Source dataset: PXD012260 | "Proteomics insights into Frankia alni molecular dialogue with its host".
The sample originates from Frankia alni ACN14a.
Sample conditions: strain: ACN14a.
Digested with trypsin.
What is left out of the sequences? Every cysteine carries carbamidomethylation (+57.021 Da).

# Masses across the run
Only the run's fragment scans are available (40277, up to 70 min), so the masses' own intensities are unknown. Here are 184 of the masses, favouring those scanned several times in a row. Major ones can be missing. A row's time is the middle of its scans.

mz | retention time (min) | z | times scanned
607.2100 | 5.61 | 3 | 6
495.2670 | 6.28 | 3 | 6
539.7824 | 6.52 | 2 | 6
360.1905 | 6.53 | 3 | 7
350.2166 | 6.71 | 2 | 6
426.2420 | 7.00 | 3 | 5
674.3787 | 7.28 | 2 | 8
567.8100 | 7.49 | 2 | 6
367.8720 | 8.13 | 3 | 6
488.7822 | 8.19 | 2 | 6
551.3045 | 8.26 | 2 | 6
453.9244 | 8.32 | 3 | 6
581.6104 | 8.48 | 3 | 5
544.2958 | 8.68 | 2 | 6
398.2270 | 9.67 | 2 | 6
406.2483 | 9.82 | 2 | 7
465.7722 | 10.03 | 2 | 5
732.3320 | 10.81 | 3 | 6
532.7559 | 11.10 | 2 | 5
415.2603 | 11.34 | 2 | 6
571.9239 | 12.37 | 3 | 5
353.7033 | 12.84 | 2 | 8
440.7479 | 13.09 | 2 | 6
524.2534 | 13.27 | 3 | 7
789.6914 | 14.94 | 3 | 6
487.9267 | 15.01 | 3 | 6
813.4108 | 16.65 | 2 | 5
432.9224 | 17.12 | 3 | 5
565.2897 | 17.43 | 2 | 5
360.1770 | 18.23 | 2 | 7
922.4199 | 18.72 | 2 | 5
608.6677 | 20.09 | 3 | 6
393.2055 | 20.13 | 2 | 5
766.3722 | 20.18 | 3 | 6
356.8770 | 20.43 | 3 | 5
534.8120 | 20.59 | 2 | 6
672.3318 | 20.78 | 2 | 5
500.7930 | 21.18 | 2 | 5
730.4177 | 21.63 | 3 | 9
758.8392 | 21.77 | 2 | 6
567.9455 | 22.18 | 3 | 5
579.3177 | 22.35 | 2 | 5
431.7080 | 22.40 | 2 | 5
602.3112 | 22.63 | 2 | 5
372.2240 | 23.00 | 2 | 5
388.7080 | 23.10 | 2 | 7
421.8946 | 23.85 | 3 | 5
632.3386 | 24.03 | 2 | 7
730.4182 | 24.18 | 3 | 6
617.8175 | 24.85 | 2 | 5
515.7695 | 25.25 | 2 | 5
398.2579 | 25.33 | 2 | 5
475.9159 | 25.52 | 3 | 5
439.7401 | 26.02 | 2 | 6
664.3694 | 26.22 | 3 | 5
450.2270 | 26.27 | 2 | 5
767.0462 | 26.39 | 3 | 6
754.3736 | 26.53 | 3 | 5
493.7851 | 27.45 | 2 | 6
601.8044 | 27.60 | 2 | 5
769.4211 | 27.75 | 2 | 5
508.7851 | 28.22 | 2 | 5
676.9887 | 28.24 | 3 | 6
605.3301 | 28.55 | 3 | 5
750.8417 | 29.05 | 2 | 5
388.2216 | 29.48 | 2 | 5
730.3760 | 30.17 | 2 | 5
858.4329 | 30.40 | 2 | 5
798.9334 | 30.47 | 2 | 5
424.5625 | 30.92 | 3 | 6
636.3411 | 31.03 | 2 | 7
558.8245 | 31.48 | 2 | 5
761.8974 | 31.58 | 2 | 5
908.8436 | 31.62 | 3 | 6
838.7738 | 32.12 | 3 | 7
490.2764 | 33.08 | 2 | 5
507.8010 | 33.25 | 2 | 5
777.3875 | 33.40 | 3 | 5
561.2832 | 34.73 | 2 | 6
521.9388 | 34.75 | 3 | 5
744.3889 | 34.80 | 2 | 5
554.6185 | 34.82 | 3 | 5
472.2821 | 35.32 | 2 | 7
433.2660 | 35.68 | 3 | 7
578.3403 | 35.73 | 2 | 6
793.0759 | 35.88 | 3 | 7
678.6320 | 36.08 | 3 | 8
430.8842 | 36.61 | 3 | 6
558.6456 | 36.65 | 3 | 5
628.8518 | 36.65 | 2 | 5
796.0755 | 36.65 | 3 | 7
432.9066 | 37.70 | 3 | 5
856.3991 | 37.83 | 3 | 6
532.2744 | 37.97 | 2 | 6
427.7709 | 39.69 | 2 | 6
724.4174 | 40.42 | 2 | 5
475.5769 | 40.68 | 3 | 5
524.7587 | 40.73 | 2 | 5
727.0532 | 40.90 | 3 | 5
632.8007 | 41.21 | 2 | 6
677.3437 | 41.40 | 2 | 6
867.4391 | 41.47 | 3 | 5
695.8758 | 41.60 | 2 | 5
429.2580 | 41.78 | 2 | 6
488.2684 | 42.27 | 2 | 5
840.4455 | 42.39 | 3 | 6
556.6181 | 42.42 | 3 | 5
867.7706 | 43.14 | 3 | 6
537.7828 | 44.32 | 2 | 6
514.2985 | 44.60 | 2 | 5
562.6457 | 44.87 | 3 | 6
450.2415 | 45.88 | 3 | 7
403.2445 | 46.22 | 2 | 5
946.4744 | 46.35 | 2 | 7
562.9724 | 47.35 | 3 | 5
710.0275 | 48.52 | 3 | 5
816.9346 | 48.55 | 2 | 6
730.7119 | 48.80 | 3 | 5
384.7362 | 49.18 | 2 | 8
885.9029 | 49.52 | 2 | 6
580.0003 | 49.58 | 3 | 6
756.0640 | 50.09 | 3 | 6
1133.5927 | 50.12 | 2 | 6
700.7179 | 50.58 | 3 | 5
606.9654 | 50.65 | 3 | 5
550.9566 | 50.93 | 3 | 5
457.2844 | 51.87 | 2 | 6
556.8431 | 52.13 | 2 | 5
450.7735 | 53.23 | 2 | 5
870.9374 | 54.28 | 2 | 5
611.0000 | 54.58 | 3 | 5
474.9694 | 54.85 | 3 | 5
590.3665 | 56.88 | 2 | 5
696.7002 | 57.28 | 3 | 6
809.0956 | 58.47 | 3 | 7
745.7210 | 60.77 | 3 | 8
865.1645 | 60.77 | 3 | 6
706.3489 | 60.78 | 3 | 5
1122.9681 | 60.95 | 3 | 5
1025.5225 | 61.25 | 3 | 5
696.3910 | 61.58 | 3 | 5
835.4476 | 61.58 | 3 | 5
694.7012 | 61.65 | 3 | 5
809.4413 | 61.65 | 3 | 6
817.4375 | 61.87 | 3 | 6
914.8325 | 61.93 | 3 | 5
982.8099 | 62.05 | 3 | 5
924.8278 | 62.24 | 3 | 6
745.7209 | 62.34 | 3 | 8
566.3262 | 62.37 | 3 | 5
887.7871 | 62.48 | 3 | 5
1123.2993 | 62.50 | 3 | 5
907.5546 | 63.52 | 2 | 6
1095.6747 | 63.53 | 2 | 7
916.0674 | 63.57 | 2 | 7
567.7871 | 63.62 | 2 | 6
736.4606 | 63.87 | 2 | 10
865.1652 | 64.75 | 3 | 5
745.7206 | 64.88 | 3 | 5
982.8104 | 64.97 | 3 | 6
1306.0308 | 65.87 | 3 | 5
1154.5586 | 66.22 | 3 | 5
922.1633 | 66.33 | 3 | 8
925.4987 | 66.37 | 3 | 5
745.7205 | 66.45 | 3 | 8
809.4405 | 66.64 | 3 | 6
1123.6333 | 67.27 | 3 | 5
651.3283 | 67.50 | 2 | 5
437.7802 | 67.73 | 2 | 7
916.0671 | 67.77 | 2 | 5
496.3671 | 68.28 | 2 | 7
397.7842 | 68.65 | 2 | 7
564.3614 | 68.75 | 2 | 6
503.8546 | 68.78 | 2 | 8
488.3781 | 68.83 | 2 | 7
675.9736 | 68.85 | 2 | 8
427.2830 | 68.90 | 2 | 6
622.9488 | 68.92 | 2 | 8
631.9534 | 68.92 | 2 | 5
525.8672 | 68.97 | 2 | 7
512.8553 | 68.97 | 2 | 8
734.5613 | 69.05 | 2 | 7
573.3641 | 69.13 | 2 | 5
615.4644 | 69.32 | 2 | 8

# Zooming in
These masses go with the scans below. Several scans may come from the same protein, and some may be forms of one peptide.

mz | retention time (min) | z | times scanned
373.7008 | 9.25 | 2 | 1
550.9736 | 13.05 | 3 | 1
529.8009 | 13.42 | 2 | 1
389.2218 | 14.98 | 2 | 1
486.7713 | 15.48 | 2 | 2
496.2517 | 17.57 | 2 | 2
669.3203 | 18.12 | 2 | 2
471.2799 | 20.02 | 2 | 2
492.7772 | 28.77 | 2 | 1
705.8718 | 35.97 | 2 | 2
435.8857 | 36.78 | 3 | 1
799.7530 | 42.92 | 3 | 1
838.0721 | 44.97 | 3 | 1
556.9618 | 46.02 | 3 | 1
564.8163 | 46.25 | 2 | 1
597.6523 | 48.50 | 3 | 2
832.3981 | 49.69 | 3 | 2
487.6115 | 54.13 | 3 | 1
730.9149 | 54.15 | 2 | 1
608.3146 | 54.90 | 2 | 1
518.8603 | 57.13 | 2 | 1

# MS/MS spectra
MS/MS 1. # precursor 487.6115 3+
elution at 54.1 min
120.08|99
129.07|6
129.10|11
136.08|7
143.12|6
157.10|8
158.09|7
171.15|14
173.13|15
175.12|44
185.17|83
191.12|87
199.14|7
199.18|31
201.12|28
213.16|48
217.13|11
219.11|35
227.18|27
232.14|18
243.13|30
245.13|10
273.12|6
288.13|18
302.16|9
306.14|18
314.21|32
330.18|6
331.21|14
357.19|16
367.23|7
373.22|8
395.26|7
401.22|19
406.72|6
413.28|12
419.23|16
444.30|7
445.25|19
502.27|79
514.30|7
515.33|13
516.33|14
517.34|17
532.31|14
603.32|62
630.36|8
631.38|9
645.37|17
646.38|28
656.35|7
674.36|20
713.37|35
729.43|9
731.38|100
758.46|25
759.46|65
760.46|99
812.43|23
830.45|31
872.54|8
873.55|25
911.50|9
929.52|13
Fragment matches: 175.12 y1 | 232.14 y2 | 331.21 y3 | 445.25 y4 | 502.27 y5 | 603.32 y6 | 302.16 y6^2+ | 674.36 y7 | 731.38 y8 | 830.45 y9 | 929.52 y10 | 219.11 b2 | 306.14 b3 | 419.23 b4 | 532.31 b5 | 631.38 b6 | 158.09 y1-NH3 | 656.35 y7-H2O | 713.37 y8-H2O | 357.19 y8-H2O^2+ | 812.43 y9-H2O | 406.72 y9-H2O^2+ | 911.50 y10-H2O | 288.13 b3-H2O | 401.22 b4-H2O | 514.30 b5-H2O | 191.12 a2 | 129.07 int. GA | 129.10 int. VG-CO | 157.10 int. VG | 171.15 int. VV-CO | 173.13 int. SL-CO | 185.17 int. IV-CO | 199.14 int. VV | 199.18 int. LI-CO | 201.12 int. SL | 213.16 int. IV | 227.18 int. LI | 273.12 int. TGN | 314.21 int. SLI | 413.28 int. SLIV | 120.08 imm F
Candidate: AFSLIVVGATGNVGR, secure, 99%

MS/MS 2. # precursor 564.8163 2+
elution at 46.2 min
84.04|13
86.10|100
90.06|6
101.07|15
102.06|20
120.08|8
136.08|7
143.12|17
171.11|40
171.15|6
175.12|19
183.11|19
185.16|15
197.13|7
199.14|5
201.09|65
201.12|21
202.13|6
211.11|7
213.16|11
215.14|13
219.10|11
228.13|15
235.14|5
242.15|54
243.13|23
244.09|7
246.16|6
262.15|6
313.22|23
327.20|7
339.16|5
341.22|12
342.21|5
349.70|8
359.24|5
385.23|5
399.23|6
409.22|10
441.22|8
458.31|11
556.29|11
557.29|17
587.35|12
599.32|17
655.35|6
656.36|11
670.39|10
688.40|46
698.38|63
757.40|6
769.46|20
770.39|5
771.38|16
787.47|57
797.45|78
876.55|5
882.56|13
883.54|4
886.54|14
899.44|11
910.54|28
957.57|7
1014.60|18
Fragment matches: 90.06 y1 | 219.10 y2 | 599.32 b5 | 698.38 b6 | 349.70 b6^2+ | 797.45 b7 | 399.23 b7^2+ | 910.54 b8 | 201.09 y2-H2O | 102.06 a1 | 670.39 a6 | 769.46 a7 | 84.04 imm E-H2O | 86.10 imm L/I
Candidate: ERDVVVVLEA, secure, 98%
Probably mixed in: IGAVVTEVLAR (2+), giving 171.11 b2 | 175.12 y1 | 242.15 b3 | 246.16 y2 | 341.22 b4 | 359.24 y3 | 458.31 y4 | 587.35 y5 | 688.40 y6 | 787.47 y7 | 886.54 y8 | 957.57 y9 | 1014.60 y10

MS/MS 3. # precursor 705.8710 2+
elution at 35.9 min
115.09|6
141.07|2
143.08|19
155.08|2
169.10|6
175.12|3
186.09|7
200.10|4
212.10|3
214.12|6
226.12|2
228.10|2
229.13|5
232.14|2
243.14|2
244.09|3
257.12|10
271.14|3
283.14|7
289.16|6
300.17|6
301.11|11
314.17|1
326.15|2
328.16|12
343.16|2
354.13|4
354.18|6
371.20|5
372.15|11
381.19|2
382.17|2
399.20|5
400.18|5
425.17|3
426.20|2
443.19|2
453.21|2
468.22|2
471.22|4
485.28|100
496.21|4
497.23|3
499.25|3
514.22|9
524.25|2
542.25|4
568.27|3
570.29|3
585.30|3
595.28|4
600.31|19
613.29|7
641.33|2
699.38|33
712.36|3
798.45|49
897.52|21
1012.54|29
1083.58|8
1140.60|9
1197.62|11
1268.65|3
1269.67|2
Fragment matches: 175.12 y1 | 232.14 y2 | 289.16 y3 | 485.28 y5 | 600.31 y6 | 699.38 y7 | 798.45 y8 | 897.52 y9 | 1012.54 y10 | 1083.58 y11 | 1140.60 y12 | 1197.62 y13 | 143.08 b2 | 214.12 b3 | 271.14 b4 | 328.16 b5 | 399.20 b6 | 514.22 b7 | 613.29 b8 | 712.36 b9 | 371.20 y4-NH3 | 381.19 b6-H2O | 496.21 b7-H2O | 595.28 b8-H2O | 115.09 a2 | 243.14 a4 | 300.17 a5 | 585.30 a8 | 186.09 int. AGG | 200.10 int. AAG | 244.09 int. GAD | 257.12 int. AAGG | 301.11 int. GGAD | 314.17 int. DVV | 343.16 int. GADV
Candidate: AAAGGADVVVDPVGGR, secure, 99%

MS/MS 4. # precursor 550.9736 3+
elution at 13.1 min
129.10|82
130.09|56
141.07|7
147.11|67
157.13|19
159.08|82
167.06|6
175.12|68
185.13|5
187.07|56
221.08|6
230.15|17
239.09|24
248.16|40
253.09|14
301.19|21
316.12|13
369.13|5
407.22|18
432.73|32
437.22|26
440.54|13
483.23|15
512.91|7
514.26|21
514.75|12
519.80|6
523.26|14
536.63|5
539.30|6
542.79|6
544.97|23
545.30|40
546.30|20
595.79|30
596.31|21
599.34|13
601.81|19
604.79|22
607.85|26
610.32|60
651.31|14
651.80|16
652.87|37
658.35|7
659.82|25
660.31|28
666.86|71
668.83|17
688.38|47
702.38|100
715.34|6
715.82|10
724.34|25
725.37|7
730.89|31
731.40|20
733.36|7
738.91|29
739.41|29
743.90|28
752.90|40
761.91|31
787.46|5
Fragment matches: 147.11 y1 | 248.16 y2 | 787.46 y7 | 607.85 y10^2+ | 185.13 b2 | 437.22 b4 | 432.73 b7^2+ | 546.30 b9^2+ | 610.32 b10^2+ | 666.86 b11^2+ | 702.38 b12^2+ | 752.90 b13^2+ | 129.10 y1-H2O | 130.09 y1-NH3 | 230.15 y2-H2O | 301.19 y3-H2O | 599.34 y10-NH3^2+ | 725.37 y12-NH3^2+ | 731.40 b6-H2O | 601.81 b10-NH3^2+ | 658.35 b11-NH3^2+ | 743.90 b13-H2O^2+ | 157.13 a2 | 544.97 precursor-H2O^3+ | 545.30 precursor-NH3^3+ | 253.09 int. HD
Candidate: AIHDRRDQVQLATK, secure, 99%

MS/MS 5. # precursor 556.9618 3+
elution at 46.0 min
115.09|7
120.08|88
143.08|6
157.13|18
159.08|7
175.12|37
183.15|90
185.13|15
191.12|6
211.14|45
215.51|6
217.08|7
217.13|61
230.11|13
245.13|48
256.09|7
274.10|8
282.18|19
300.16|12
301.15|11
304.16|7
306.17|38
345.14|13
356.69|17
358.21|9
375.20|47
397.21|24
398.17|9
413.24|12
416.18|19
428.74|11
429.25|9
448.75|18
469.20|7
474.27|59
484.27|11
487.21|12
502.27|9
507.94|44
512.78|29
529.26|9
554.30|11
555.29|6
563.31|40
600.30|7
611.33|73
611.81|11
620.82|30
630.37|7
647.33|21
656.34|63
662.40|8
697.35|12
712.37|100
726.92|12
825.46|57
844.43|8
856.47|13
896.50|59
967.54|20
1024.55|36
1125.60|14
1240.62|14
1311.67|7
Fragment matches: 175.12 y1 | 304.16 y2 | 375.20 y3 | 474.27 y4 | 611.33 y5 | 306.17 y5^2+ | 712.37 y6 | 356.69 y6^2+ | 825.46 y7 | 413.24 y7^2+ | 896.50 y8 | 448.75 y8^2+ | 967.54 y9 | 484.27 y9^2+ | 1024.55 y10 | 512.78 y10^2+ | 1125.60 y11 | 563.31 y11^2+ | 1240.62 y12 | 620.82 y12^2+ | 1311.67 y13 | 656.34 y13^2+ | 507.94 y15^3+ | 245.13 b2 | 358.21 b3 | 429.25 b4 | 844.43 b9 | 554.30 y11-H2O^2+ | 611.81 y12-H2O^2+ | 647.33 y13-H2O^2+ | 217.13 a2 | 115.09 int. AA-CO | 143.08 int. AA | 157.13 int. LA-CO | 159.08 int. TG | 183.15 int. PL-CO | 185.13 int. LA | 211.14 int. PL | 217.08 int. DT | 230.11 int. TGA | 256.09 int. DTG-H2O | 274.10 int. DTG | 282.18 int. PLA | 300.16 int. LAD | 301.15 int. TGAA | 345.14 int. ADTG | 397.21 int. PLAD | 120.08 imm F
Candidate: FPLADTGAALTHVAER, secure, 99%

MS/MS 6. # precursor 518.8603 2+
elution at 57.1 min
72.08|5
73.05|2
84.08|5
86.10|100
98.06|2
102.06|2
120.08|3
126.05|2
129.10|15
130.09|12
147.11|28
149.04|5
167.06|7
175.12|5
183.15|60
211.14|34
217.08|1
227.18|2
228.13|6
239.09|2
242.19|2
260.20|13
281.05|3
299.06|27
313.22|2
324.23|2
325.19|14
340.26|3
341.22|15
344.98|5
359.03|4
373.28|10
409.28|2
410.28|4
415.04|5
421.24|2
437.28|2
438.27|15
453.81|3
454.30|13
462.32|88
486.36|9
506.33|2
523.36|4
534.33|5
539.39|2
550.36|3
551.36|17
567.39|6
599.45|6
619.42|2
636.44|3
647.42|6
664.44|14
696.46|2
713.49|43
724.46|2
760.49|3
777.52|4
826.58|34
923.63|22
Fragment matches: 147.11 y1 | 260.20 y2 | 373.28 y3 | 486.36 y4 | 599.45 y5 | 713.49 y6 | 826.58 y7 | 923.63 y8 | 462.32 y8^2+ | 211.14 b2 | 324.23 b3 | 438.27 b4 | 551.36 b5 | 664.44 b6 | 777.52 b7 | 129.10 y1-H2O | 130.09 y1-NH3 | 242.19 y2-H2O | 696.46 y6-NH3 | 453.81 y8-NH3^2+ | 421.24 b4-NH3 | 534.33 b5-NH3 | 647.42 b6-NH3 | 760.49 b7-NH3 | 183.15 a2 | 410.28 a4 | 523.36 a5 | 636.44 a6 | 227.18 int. LL | 228.13 int. LN | 325.19 int. PLN | 340.26 int. LLL | 341.22 int. LNL | 454.30 int. LNLL | 84.08 imm K-NH3 | 86.10 imm L/I
Candidate: IPLNLLLLK, secure, 99%

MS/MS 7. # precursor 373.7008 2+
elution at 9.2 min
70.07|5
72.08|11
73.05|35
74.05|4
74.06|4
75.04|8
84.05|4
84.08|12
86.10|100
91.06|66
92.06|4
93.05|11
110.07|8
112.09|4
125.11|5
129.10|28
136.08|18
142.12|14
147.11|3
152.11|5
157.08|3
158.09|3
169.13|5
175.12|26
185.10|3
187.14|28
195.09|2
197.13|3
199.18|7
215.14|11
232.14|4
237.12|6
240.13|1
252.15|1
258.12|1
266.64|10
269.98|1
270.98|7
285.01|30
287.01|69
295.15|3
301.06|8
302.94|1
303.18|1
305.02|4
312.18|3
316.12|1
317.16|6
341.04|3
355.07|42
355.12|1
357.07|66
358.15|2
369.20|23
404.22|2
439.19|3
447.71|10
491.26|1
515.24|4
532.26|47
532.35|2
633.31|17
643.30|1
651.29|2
Fragment matches: 175.12 y1 | 232.14 y2 | 532.26 y5 | 266.64 y5^2+ | 215.14 b2 | 158.09 y1-NH3 | 515.24 y5-NH3 | 258.12 y5-NH3^2+ | 197.13 b2-H2O | 74.06 a1 | 187.14 a2 | 358.15 int. GWGG | 86.10 imm L/I | 112.09 imm R-NH3
Candidate: TLGWGGR, favoured, 65% or other, outside chance, 35%

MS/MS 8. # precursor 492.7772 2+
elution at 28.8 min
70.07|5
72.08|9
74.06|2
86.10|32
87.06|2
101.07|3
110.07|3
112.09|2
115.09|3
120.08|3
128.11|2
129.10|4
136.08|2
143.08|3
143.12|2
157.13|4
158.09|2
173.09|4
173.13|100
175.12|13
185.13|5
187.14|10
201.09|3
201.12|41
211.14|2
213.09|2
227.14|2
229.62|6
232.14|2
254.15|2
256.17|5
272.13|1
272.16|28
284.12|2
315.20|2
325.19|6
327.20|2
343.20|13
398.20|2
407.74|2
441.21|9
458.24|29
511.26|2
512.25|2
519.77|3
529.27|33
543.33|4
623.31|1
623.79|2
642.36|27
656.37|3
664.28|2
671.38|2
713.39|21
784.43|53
Fragment matches: 175.12 y1 | 458.24 y4 | 529.27 y5 | 642.36 y6 | 713.39 y7 | 784.43 y8 | 201.12 b2 | 272.16 b3 | 343.20 b4 | 158.09 y1-NH3 | 441.21 y4-NH3 | 511.26 y5-H2O | 512.25 y5-NH3 | 254.15 b3-H2O | 325.19 b4-H2O | 173.13 a2 | 315.20 a4 | 115.09 int. AA-CO | 143.08 int. AA | 157.13 int. IA-CO | 185.13 int. IA | 256.17 int. IAA | 284.12 int. PGE | 327.20 int. AAIA | 70.07 imm P | 86.10 imm L/I | 112.09 imm R-NH3
Candidate: SIAAIAPGER, secure, 99%

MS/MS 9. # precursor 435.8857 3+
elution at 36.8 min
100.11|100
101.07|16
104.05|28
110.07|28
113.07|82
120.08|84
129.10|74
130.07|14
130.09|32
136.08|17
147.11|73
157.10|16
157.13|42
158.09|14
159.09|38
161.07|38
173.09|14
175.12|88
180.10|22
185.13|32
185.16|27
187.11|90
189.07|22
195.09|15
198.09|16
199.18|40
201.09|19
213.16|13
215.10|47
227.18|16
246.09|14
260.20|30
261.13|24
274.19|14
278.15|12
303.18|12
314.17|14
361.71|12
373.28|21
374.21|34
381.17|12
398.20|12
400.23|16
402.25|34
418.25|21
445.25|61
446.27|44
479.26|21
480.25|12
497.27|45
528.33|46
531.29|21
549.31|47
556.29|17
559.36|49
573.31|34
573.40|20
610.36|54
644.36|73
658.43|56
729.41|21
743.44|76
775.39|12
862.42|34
Fragment matches: 175.12 y1 | 303.18 y2 | 374.21 y3 | 445.25 y4 | 573.31 y5 | 775.39 y7 | 862.42 y8 | 189.07 b2 | 246.09 b3 | 158.09 y1-NH3 | 556.29 y5-NH3 | 161.07 a2 | 101.07 imm Q | 104.05 imm M
Candidate: GMGVVSMAQAAQR, secure, 99%
Probably mixed in: DVVLTVAR (2+), giving 215.10 b2 | 314.17 b3 | 446.27 y4 | 559.36 y5 | 658.43 y6

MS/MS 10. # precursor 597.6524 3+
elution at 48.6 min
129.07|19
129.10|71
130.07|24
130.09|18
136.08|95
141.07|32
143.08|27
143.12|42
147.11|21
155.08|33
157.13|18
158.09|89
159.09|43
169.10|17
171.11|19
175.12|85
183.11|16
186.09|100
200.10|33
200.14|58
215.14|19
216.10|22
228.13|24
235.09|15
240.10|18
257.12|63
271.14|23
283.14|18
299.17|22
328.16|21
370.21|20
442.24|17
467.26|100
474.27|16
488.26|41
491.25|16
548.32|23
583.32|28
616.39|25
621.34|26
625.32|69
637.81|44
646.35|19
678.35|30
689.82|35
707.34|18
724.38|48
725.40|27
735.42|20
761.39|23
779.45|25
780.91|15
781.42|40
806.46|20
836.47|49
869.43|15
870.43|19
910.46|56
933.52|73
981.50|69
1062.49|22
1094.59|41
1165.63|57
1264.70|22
Fragment matches: 175.12 y1 | 488.26 y5 | 625.32 y6 | 724.38 y7 | 910.46 y8 | 981.50 y9 | 491.25 y9^2+ | 1094.59 y10 | 1165.63 y11 | 583.32 y11^2+ | 1264.70 y12 | 186.09 b2 | 257.12 b3 | 328.16 b4 | 240.10 b3-NH3 | 158.09 a2 | 271.14 int. AAQ | 299.17 int. AQV | 370.21 int. AAQV | 159.09 imm W
Candidate: NAAAAQVALAWVHGQAGR, secure, 99%

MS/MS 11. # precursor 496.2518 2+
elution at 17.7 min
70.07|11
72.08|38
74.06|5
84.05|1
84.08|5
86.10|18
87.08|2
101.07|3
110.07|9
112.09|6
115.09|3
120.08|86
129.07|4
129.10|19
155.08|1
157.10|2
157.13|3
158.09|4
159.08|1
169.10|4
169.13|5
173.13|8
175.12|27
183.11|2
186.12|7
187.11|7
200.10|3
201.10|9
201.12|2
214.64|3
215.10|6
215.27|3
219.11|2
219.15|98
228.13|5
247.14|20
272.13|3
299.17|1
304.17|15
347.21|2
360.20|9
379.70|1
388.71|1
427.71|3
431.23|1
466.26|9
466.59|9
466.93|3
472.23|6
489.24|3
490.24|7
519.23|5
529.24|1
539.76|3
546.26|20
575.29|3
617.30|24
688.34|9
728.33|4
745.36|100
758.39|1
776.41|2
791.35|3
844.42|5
Fragment matches: 175.12 y1 | 360.20 y3 | 489.24 y4 | 546.26 y5 | 617.30 y6 | 688.34 y7 | 745.36 y8 | 844.42 y9 | 247.14 b2 | 304.17 b3 | 158.09 y1-NH3 | 272.13 y2-NH3 | 529.24 y5-NH3 | 728.33 y8-NH3 | 219.15 a2 | 101.07 int. GA-CO | 129.07 int. GA | 129.10 int. VG-CO | 157.10 int. VG | 200.10 int. GAA | 228.13 int. VGA | 299.17 int. VGAA | 72.08 imm V | 84.05 imm E-H2O | 112.09 imm R-NH3 | 120.08 imm F
Candidate: FVGAAGEANR, secure, 99%

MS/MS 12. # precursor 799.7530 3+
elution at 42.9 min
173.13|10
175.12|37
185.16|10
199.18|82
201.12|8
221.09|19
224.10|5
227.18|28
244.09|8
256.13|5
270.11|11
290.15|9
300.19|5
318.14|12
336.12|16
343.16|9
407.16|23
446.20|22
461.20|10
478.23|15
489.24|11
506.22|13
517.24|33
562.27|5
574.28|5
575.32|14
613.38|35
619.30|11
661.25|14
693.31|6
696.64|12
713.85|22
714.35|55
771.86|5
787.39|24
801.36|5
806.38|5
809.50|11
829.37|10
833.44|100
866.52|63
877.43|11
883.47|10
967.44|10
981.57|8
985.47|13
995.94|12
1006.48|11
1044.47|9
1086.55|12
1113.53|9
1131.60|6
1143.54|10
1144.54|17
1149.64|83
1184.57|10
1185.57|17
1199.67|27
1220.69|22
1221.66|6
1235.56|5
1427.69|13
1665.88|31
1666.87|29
Fragment matches: 175.12 y1 | 613.38 y6 | 809.50 y8 | 866.52 y9 | 1149.64 y12 | 575.32 y12^2+ | 1220.69 y13 | 1665.88 y17 | 833.44 y17^2+ | 227.18 b2 | 199.18 a2 | 244.09 int. GDA | 270.11 int. DGP | 318.14 int. PGY | 336.12 int. YGD | 343.16 int. GDAV | 407.16 int. YGDA | 446.20 int. PGYQ | 517.24 int. PGYQA
Candidate: LIYGDAVPGYQAPADGPVPAAAKR, probable, 90%
Probably mixed in: YGSPGDEFDPSVHEALMHSYR (3+), giving 221.09 b2 | 562.27 y4 | 693.31 y5 | 877.43 y7 | 1006.48 y8 | 1143.54 y9

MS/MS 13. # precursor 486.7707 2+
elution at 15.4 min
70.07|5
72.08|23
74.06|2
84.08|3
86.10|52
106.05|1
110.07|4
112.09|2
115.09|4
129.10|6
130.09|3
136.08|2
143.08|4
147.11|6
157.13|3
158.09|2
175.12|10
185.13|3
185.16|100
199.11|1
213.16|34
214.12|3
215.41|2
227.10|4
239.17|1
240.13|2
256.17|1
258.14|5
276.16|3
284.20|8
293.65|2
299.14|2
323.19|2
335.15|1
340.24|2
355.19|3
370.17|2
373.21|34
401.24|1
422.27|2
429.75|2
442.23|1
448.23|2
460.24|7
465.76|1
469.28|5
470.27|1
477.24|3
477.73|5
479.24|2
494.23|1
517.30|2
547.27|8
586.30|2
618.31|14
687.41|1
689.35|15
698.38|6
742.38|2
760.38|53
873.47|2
Fragment matches: 147.11 y1 | 276.16 y2 | 373.21 y3 | 460.24 y4 | 547.27 y5 | 618.31 y6 | 689.35 y7 | 760.38 y8 | 873.47 y9 | 213.16 b2 | 284.20 b3 | 129.10 y1-H2O | 130.09 y1-NH3 | 258.14 y2-H2O | 355.19 y3-H2O | 442.23 y4-H2O | 742.38 y8-H2O | 185.16 a2 | 115.09 int. AA-CO | 143.08 int. AA | 157.13 int. IA-CO | 185.13 int. IA | 199.11 int. PE-CO | 214.12 int. AAA | 227.10 int. PE | 256.17 int. IAA | 70.07 imm P | 72.08 imm V | 84.08 imm K-NH3 | 86.10 imm L/I
Candidate: VIAAASSPEK, secure, 99%

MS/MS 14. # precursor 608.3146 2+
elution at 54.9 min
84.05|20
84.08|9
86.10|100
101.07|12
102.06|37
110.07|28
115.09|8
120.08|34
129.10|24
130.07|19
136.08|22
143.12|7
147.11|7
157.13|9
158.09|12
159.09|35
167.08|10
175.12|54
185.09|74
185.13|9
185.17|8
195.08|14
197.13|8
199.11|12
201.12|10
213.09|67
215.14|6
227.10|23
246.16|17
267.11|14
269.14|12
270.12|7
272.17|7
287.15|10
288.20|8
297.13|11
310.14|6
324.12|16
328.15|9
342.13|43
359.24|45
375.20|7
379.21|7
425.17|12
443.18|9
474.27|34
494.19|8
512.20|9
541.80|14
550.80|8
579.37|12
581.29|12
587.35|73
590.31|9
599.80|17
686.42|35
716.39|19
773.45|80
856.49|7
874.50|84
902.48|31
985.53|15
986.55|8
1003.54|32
Fragment matches: 175.12 y1 | 288.20 y2 | 359.24 y3 | 474.27 y4 | 587.35 y5 | 686.42 y6 | 773.45 y7 | 874.50 y8 | 1003.54 y9 | 550.80 y10^2+ | 213.09 b2 | 342.13 b3 | 443.18 b4 | 158.09 y1-NH3 | 856.49 y8-H2O | 985.53 y9-H2O | 541.80 y10-H2O^2+ | 195.08 b2-H2O | 324.12 b3-H2O | 425.17 b4-H2O | 512.20 b5-H2O | 185.09 a2 | 599.80 precursor-NH3^2+ | 157.13 int. AL-CO | 185.13 int. AL | 199.11 int. PE-CO | 227.10 int. PE | 310.14 int. PET-H2O | 328.15 int. PET | 84.05 imm E-H2O | 86.10 imm L/I | 102.06 imm E
Candidate: DPETSVLDALR, secure, 99%

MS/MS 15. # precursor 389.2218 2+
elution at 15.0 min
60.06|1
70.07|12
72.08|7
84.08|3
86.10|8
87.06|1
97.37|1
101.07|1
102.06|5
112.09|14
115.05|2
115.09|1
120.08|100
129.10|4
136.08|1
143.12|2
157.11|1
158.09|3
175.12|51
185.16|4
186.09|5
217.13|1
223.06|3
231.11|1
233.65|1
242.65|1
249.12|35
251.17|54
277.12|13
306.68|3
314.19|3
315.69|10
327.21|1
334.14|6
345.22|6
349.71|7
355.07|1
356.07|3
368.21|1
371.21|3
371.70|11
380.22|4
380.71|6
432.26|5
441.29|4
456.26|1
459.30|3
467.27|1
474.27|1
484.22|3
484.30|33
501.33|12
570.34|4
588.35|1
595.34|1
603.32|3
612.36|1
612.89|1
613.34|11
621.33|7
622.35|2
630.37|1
Fragment matches: none
Candidate: none found

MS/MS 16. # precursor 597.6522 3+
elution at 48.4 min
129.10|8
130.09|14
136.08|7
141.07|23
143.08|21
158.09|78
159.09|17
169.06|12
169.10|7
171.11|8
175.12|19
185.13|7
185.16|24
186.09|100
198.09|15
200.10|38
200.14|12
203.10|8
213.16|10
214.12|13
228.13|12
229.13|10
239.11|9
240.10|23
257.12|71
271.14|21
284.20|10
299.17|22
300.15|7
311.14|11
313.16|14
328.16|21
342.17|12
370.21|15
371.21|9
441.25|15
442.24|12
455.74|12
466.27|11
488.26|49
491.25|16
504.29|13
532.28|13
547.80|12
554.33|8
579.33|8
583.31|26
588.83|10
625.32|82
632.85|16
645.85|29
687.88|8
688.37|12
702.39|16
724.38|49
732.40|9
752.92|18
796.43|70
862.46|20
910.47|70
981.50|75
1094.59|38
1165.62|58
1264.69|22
Same precursor as scan 10 and at about the same time. Recurring here: scan 10's y7, y8, y9, y9^2+, y10, y11, y11^2+ and y12.
Fragment matches: 175.12 y1 | 488.26 y5 | 625.32 y6 | 313.16 y6^2+ | 724.38 y7 | 910.47 y8 | 455.74 y8^2+ | 981.50 y9 | 491.25 y9^2+ | 1094.59 y10 | 547.80 y10^2+ | 1165.62 y11 | 583.31 y11^2+ | 1264.69 y12 | 632.85 y12^2+ | 732.40 y14^2+ | 186.09 b2 | 257.12 b3 | 328.16 b4 | 688.37 y13-NH3^2+ | 169.06 b2-NH3 | 239.11 b3-H2O | 240.10 b3-NH3 | 311.14 b4-NH3 | 158.09 a2 | 229.13 a3 | 143.08 int. AA | 171.11 int. VA | 185.13 int. AL | 200.10 int. AQ | 200.14 int. QV-CO | 214.12 int. AAA | 228.13 int. QV | 271.14 int. AAQ | 284.20 int. VAL | 299.17 int. AQV | 342.17 int. AAAQ | 370.21 int. AAQV | 371.21 int. LAW | 442.24 int. ALAW | 159.09 imm W
Candidate: NAAAAQVALAWVHGQAGR, secure, 99%

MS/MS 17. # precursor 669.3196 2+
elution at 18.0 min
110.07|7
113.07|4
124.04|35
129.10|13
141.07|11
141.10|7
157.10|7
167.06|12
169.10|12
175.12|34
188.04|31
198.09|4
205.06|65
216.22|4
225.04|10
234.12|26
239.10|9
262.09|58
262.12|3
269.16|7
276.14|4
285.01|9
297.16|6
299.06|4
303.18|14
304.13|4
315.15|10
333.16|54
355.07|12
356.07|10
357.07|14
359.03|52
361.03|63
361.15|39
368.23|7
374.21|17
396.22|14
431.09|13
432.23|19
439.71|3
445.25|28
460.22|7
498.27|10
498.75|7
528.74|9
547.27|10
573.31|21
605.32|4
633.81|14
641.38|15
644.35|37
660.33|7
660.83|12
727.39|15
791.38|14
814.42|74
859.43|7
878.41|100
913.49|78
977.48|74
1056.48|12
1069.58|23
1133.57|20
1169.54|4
Compared with scan 9, the neutral mass is about 31.99 Da heavier. Shared peaks include scan 9's y1, y2, y3, y4 and y5.
Fragment matches: 175.12 y1 | 303.18 y2 | 374.21 y3 | 445.25 y4 | 573.31 y5 | 644.35 y6 | 791.38 y7 | 878.41 y8 | 439.71 y8^2+ | 977.48 y9 | 1133.57 y11 | 205.06 b2 | 262.09 b3 | 361.15 b4 | 460.22 b5 | 727.39 y7-CH4SO | 814.42 y8-CH4SO | 913.49 y9-CH4SO | 1069.58 y11-CH4SO | 141.07 b2-CH4SO | 198.09 b3-CH4SO | 297.16 b4-CH4SO | 396.22 b5-CH4SO | 333.16 a4 | 432.23 a5 | 129.10 int. GV-CO | 157.10 int. GV | 304.13 int. M[Oxidation]GV
Candidate: GM[Oxidation]GVVSM[Oxidation]AQAAQR, secure, 99%

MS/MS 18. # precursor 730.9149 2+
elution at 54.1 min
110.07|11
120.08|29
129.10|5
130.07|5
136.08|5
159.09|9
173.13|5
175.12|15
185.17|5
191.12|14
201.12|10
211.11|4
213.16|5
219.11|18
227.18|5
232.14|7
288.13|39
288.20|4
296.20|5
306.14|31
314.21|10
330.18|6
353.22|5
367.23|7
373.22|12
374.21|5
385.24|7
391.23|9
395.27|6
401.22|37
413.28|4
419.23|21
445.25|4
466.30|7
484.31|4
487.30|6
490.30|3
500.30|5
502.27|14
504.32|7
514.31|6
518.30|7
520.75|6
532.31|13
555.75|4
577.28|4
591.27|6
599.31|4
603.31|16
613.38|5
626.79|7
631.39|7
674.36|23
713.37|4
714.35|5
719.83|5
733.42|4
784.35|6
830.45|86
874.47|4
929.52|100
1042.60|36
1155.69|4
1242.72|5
Same neutral mass as scan 1, at another charge and at about the same time. Recurring here: that scan's y1, y2, y4, y5, y6, y7, y9 and y10.
Fragment matches: 175.12 y1 | 232.14 y2 | 445.25 y4 | 502.27 y5 | 603.31 y6 | 674.36 y7 | 830.45 y9 | 929.52 y10 | 1042.60 y11 | 1155.69 y12 | 1242.72 y13 | 219.11 b2 | 306.14 b3 | 419.23 b4 | 532.31 b5 | 631.39 b6 | 713.37 y8-H2O | 714.35 y8-NH3 | 288.13 b3-H2O | 401.22 b4-H2O | 514.31 b5-H2O | 191.12 a2 | 391.23 a4 | 504.32 a5 | 173.13 int. SL-CO | 185.17 int. IV-CO | 201.12 int. SL | 213.16 int. IV | 227.18 int. LI | 296.20 int. SLI-H2O | 314.21 int. SLI | 413.28 int. SLIV | 120.08 imm F
Candidate: AFSLIVVGATGNVGR, secure, 99%

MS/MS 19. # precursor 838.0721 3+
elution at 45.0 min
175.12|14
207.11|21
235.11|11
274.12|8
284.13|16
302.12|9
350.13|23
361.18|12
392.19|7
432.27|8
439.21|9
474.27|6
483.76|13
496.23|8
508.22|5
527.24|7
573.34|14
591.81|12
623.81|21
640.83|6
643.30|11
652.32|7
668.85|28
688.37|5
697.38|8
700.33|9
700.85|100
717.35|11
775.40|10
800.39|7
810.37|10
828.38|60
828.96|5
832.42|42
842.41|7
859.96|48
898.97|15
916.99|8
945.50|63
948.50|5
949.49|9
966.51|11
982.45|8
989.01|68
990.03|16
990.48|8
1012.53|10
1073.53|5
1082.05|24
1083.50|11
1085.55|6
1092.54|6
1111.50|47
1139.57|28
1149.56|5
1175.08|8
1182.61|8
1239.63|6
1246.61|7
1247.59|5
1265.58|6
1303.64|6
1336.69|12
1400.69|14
Fragment matches: 175.12 y1 | 361.18 y3 | 474.27 y4 | 573.34 y5 | 688.37 y6 | 775.40 y7 | 832.42 y8 | 945.50 y9 | 1092.54 y10 | 1149.56 y11 | 1246.61 y12 | 623.81 y12^2+ | 1303.64 y13 | 652.32 y13^2+ | 1400.69 y14 | 700.85 y14^2+ | 842.41 y17^2+ | 439.21 b4 | 496.23 b5 | 643.30 b6 | 700.33 b7 | 828.38 b8 | 982.45 b10 | 1111.50 b11 | 1265.58 b13 | 1085.55 y11-CH4SO | 1182.61 y12-CH4SO | 591.81 y12-CH4SO^2+ | 1239.63 y13-CH4SO | 1336.69 y14-CH4SO | 668.85 y14-CH4SO^2+ | 810.37 b8-H2O | 800.39 a8 | 1083.50 a11 | 284.13 int. PGE | 302.12 int. PGM[Oxidation]
Candidate: AMVHGFGQPGEPGPGM[Oxidation]LGSDVIGER selected as M+1, probable, 90%

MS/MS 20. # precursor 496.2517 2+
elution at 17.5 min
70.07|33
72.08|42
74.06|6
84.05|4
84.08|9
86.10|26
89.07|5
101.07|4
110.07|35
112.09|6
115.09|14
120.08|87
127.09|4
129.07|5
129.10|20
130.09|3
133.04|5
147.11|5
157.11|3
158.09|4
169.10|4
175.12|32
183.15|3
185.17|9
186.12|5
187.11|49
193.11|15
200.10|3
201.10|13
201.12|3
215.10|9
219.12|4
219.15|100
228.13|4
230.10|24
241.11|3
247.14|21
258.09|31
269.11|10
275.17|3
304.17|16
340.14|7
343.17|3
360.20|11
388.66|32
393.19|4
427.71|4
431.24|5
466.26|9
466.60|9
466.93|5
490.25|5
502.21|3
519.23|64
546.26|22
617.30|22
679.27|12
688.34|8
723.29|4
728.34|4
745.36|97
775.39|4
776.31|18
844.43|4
The same precursor as scan 11 and at about the same time. Recurring here: scan 11's b3, y1, y3, y5, y6, y7, y8 and y9.
Fragment matches: 175.12 y1 | 360.20 y3 | 546.26 y5 | 617.30 y6 | 688.34 y7 | 745.36 y8 | 844.43 y9 | 247.14 b2 | 304.17 b3 | 157.11 y1-H2O | 158.09 y1-NH3 | 343.17 y3-NH3 | 728.34 y8-NH3 | 219.15 a2 | 101.07 int. GA-CO | 129.07 int. GA | 200.10 int. GAA | 228.13 int. VGA | 72.08 imm V | 84.05 imm E-H2O | 112.09 imm R-NH3 | 120.08 imm F
Candidate: FVGAAGEANR, secure, 99%

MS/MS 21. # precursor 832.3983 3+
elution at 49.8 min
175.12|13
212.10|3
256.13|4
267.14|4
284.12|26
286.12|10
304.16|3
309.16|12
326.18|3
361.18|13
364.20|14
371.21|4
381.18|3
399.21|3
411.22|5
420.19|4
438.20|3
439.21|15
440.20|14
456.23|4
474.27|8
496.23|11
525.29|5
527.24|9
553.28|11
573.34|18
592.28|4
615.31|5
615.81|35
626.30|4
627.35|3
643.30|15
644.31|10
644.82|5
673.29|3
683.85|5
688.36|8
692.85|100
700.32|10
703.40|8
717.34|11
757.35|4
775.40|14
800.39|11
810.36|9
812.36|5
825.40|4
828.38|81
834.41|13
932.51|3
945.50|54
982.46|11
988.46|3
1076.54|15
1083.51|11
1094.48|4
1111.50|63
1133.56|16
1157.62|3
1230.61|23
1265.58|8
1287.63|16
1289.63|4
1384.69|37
Fragment matches: 175.12 y1 | 304.16 y2 | 361.18 y3 | 474.27 y4 | 573.34 y5 | 688.36 y6 | 775.40 y7 | 945.50 y9 | 1076.54 y10 | 1133.56 y11 | 1230.61 y12 | 615.81 y12^2+ | 1287.63 y13 | 1384.69 y14 | 692.85 y14^2+ | 834.41 y17^2+ | 439.21 b4 | 496.23 b5 | 643.30 b6 | 700.32 b7 | 828.38 b8 | 982.46 b10 | 1111.50 b11 | 1265.58 b13 | 683.85 y14-H2O^2+ | 825.40 y17-H2O^2+ | 1094.48 b11-NH3 | 411.22 a4 | 615.31 a6 | 800.39 a8 | 1083.51 a11 | 212.10 int. GPG | 284.12 int. PGE | 286.12 int. PGM | 309.16 int. PGPG | 381.18 int. PGEP | 438.20 int. PGEPG | 440.20 int. PGPGM | 456.23 int. PGMLG | 553.28 int. PGPGML
Candidate: AMVHGFGQPGEPGPGMLGSDVIGER, secure, 99%

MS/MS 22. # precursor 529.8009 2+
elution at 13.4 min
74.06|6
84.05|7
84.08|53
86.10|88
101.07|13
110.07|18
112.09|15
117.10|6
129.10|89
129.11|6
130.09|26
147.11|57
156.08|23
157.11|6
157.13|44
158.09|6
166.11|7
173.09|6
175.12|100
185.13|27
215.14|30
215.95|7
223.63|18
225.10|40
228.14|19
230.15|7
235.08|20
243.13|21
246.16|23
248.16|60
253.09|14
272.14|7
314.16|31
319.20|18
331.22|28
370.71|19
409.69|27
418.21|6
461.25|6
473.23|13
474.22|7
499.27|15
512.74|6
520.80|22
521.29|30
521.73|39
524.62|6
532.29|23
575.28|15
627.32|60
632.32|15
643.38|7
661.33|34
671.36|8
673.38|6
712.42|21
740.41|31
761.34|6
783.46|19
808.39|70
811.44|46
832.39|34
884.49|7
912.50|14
Compared with scan 4, this peptide measures about 592.31 Da lighter. Shared peaks include scan 4's y1 and y2. Shifted by that mass, divided by the ion's charge: scan 4's b10^2+ to 314.16 (b5^2+ here), b11^2+ to 370.71 (b6^2+ here).
Fragment matches: 147.11 y1 | 248.16 y2 | 319.20 y3 | 272.14 b2 | 499.27 b4 | 627.32 b5 | 314.16 b5^2+ | 740.41 b6 | 370.71 b6^2+ | 811.44 b7 | 912.50 b8 | 129.10 y1-H2O | 130.09 y1-NH3 | 230.15 y2-H2O | 884.49 y8-H2O | 129.11 a1 | 783.46 a7 | 520.80 precursor-H2O^2+ | 521.29 precursor-NH3^2+ | 74.06 imm T | 84.05 imm Q-NH3 | 84.08 imm K-NH3 | 86.10 imm L/I | 101.07 imm Q | 112.09 imm R-NH3
Candidate: RDQVQLATK, secure, 99%

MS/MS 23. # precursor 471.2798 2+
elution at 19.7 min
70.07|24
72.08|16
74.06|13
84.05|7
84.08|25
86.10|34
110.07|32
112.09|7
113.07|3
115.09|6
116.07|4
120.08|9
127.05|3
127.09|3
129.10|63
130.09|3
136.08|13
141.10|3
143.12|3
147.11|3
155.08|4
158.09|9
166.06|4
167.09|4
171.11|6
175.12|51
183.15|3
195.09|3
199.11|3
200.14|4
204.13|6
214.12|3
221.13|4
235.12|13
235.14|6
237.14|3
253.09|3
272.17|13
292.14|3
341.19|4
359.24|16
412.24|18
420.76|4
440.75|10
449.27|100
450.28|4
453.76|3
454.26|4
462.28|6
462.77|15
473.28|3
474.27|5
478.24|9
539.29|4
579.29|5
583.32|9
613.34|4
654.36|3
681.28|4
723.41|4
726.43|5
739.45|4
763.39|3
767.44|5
Fragment matches: 175.12 y1 | 359.24 y3 | 474.27 y4 | 420.76 y7^2+ | 199.11 b2 | 583.32 b5 | 654.36 b6 | 767.44 b7 | 158.09 y1-NH3 | 613.34 y5-NH3 | 726.43 y6-NH3 | 412.24 y7-NH3^2+ | 74.06 a1 | 171.11 a2 | 739.45 a7 | 462.28 precursor-H2O^2+ | 462.77 precursor-NH3^2+ | 70.07 imm P | 86.10 imm L/I | 112.09 imm R-NH3
Candidate: TPLRDAIR, secure, 99%

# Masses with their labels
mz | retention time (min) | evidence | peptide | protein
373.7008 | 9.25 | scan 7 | TLGWGGR (uncertain) | Quinone oxidoreductase (Q0RPC7), if the peptide is right
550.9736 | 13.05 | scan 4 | AIHDRRDQVQLATK | Aldo/keto reductase (Q0RFC6)
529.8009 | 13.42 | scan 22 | RDQVQLATK | Aldo/keto reductase (Q0RFC6)
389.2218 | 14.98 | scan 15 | unassigned | -
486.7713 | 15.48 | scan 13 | VIAAASSPEK | Quinone oxidoreductase (Q0RPC7)
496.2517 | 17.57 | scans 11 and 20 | FVGAAGEANR | Aldo/keto reductase (Q0RFC6)
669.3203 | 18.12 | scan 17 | GM[Oxidation]GVVSM[Oxidation]AQAAQR | Oxidoreductase (Q0RII6)
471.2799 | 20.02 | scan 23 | TPLRDAIR | Quinone oxidoreductase (Q0RPC7)
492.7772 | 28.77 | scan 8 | SIAAIAPGER | Quinone oxidoreductase (Q0RPC7)
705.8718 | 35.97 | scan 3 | AAAGGADVVVDPVGGR | Quinone oxidoreductase (Q0RPC7)
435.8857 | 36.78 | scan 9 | GMGVVSMAQAAQR | Oxidoreductase (Q0RII6)
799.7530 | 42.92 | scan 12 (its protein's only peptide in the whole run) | LIYGDAVPGYQAPADGPVPAAAKR | TetR-family transcriptional regulator (Q0RK72) (rests on one peptide)
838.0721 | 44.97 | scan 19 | AMVHGFGQPGEPGPGM[Oxidation]LGSDVIGER selected as M+1 | Oxidoreductase (Q0RII6)
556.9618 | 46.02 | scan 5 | FPLADTGAALTHVAER | Quinone oxidoreductase (Q0RPC7)
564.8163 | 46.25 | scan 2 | ERDVVVVLEA | Oxidoreductase (Q0RII6)
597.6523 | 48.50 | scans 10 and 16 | NAAAAQVALAWVHGQAGR | Aldo/keto reductase (Q0RFC6)
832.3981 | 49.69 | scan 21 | AMVHGFGQPGEPGPGMLGSDVIGER | Oxidoreductase (Q0RII6)
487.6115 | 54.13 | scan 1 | AFSLIVVGATGNVGR | Oxidoreductase (Q0RII6)
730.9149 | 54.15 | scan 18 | AFSLIVVGATGNVGR | Oxidoreductase (Q0RII6)
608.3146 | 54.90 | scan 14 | DPETSVLDALR | Aldo/keto reductase (Q0RFC6)
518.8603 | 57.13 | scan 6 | IPLNLLLLK | Quinone oxidoreductase (Q0RPC7)

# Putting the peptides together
- Scans 1, 2, 9, 17, 18, 19 and 21: 4 peptides of Oxidoreductase (FRAAL4040, Q0RII6). These scans cover residues 2-16, 140-152, 176-200 and 210-219 of its 219 residues.
- Scans 3, 5, 6, 8, 13 and 23: 6 peptides of Quinone oxidoreductase (FRAAL1956, Q0RPC7). These scans cover residues 95-104, 129-138, 156-179, 207-215 and 259-274 of its 311 residues. Scan 7 may belong here too.
- Scans 4, 10, 11, 14, 16, 20 and 22: 5 peptides of Aldo/keto reductase (FRAAL5180, Q0RFC6). These scans cover residues 66-79, 181-191, 229-238 and 252-269 of its 317 residues.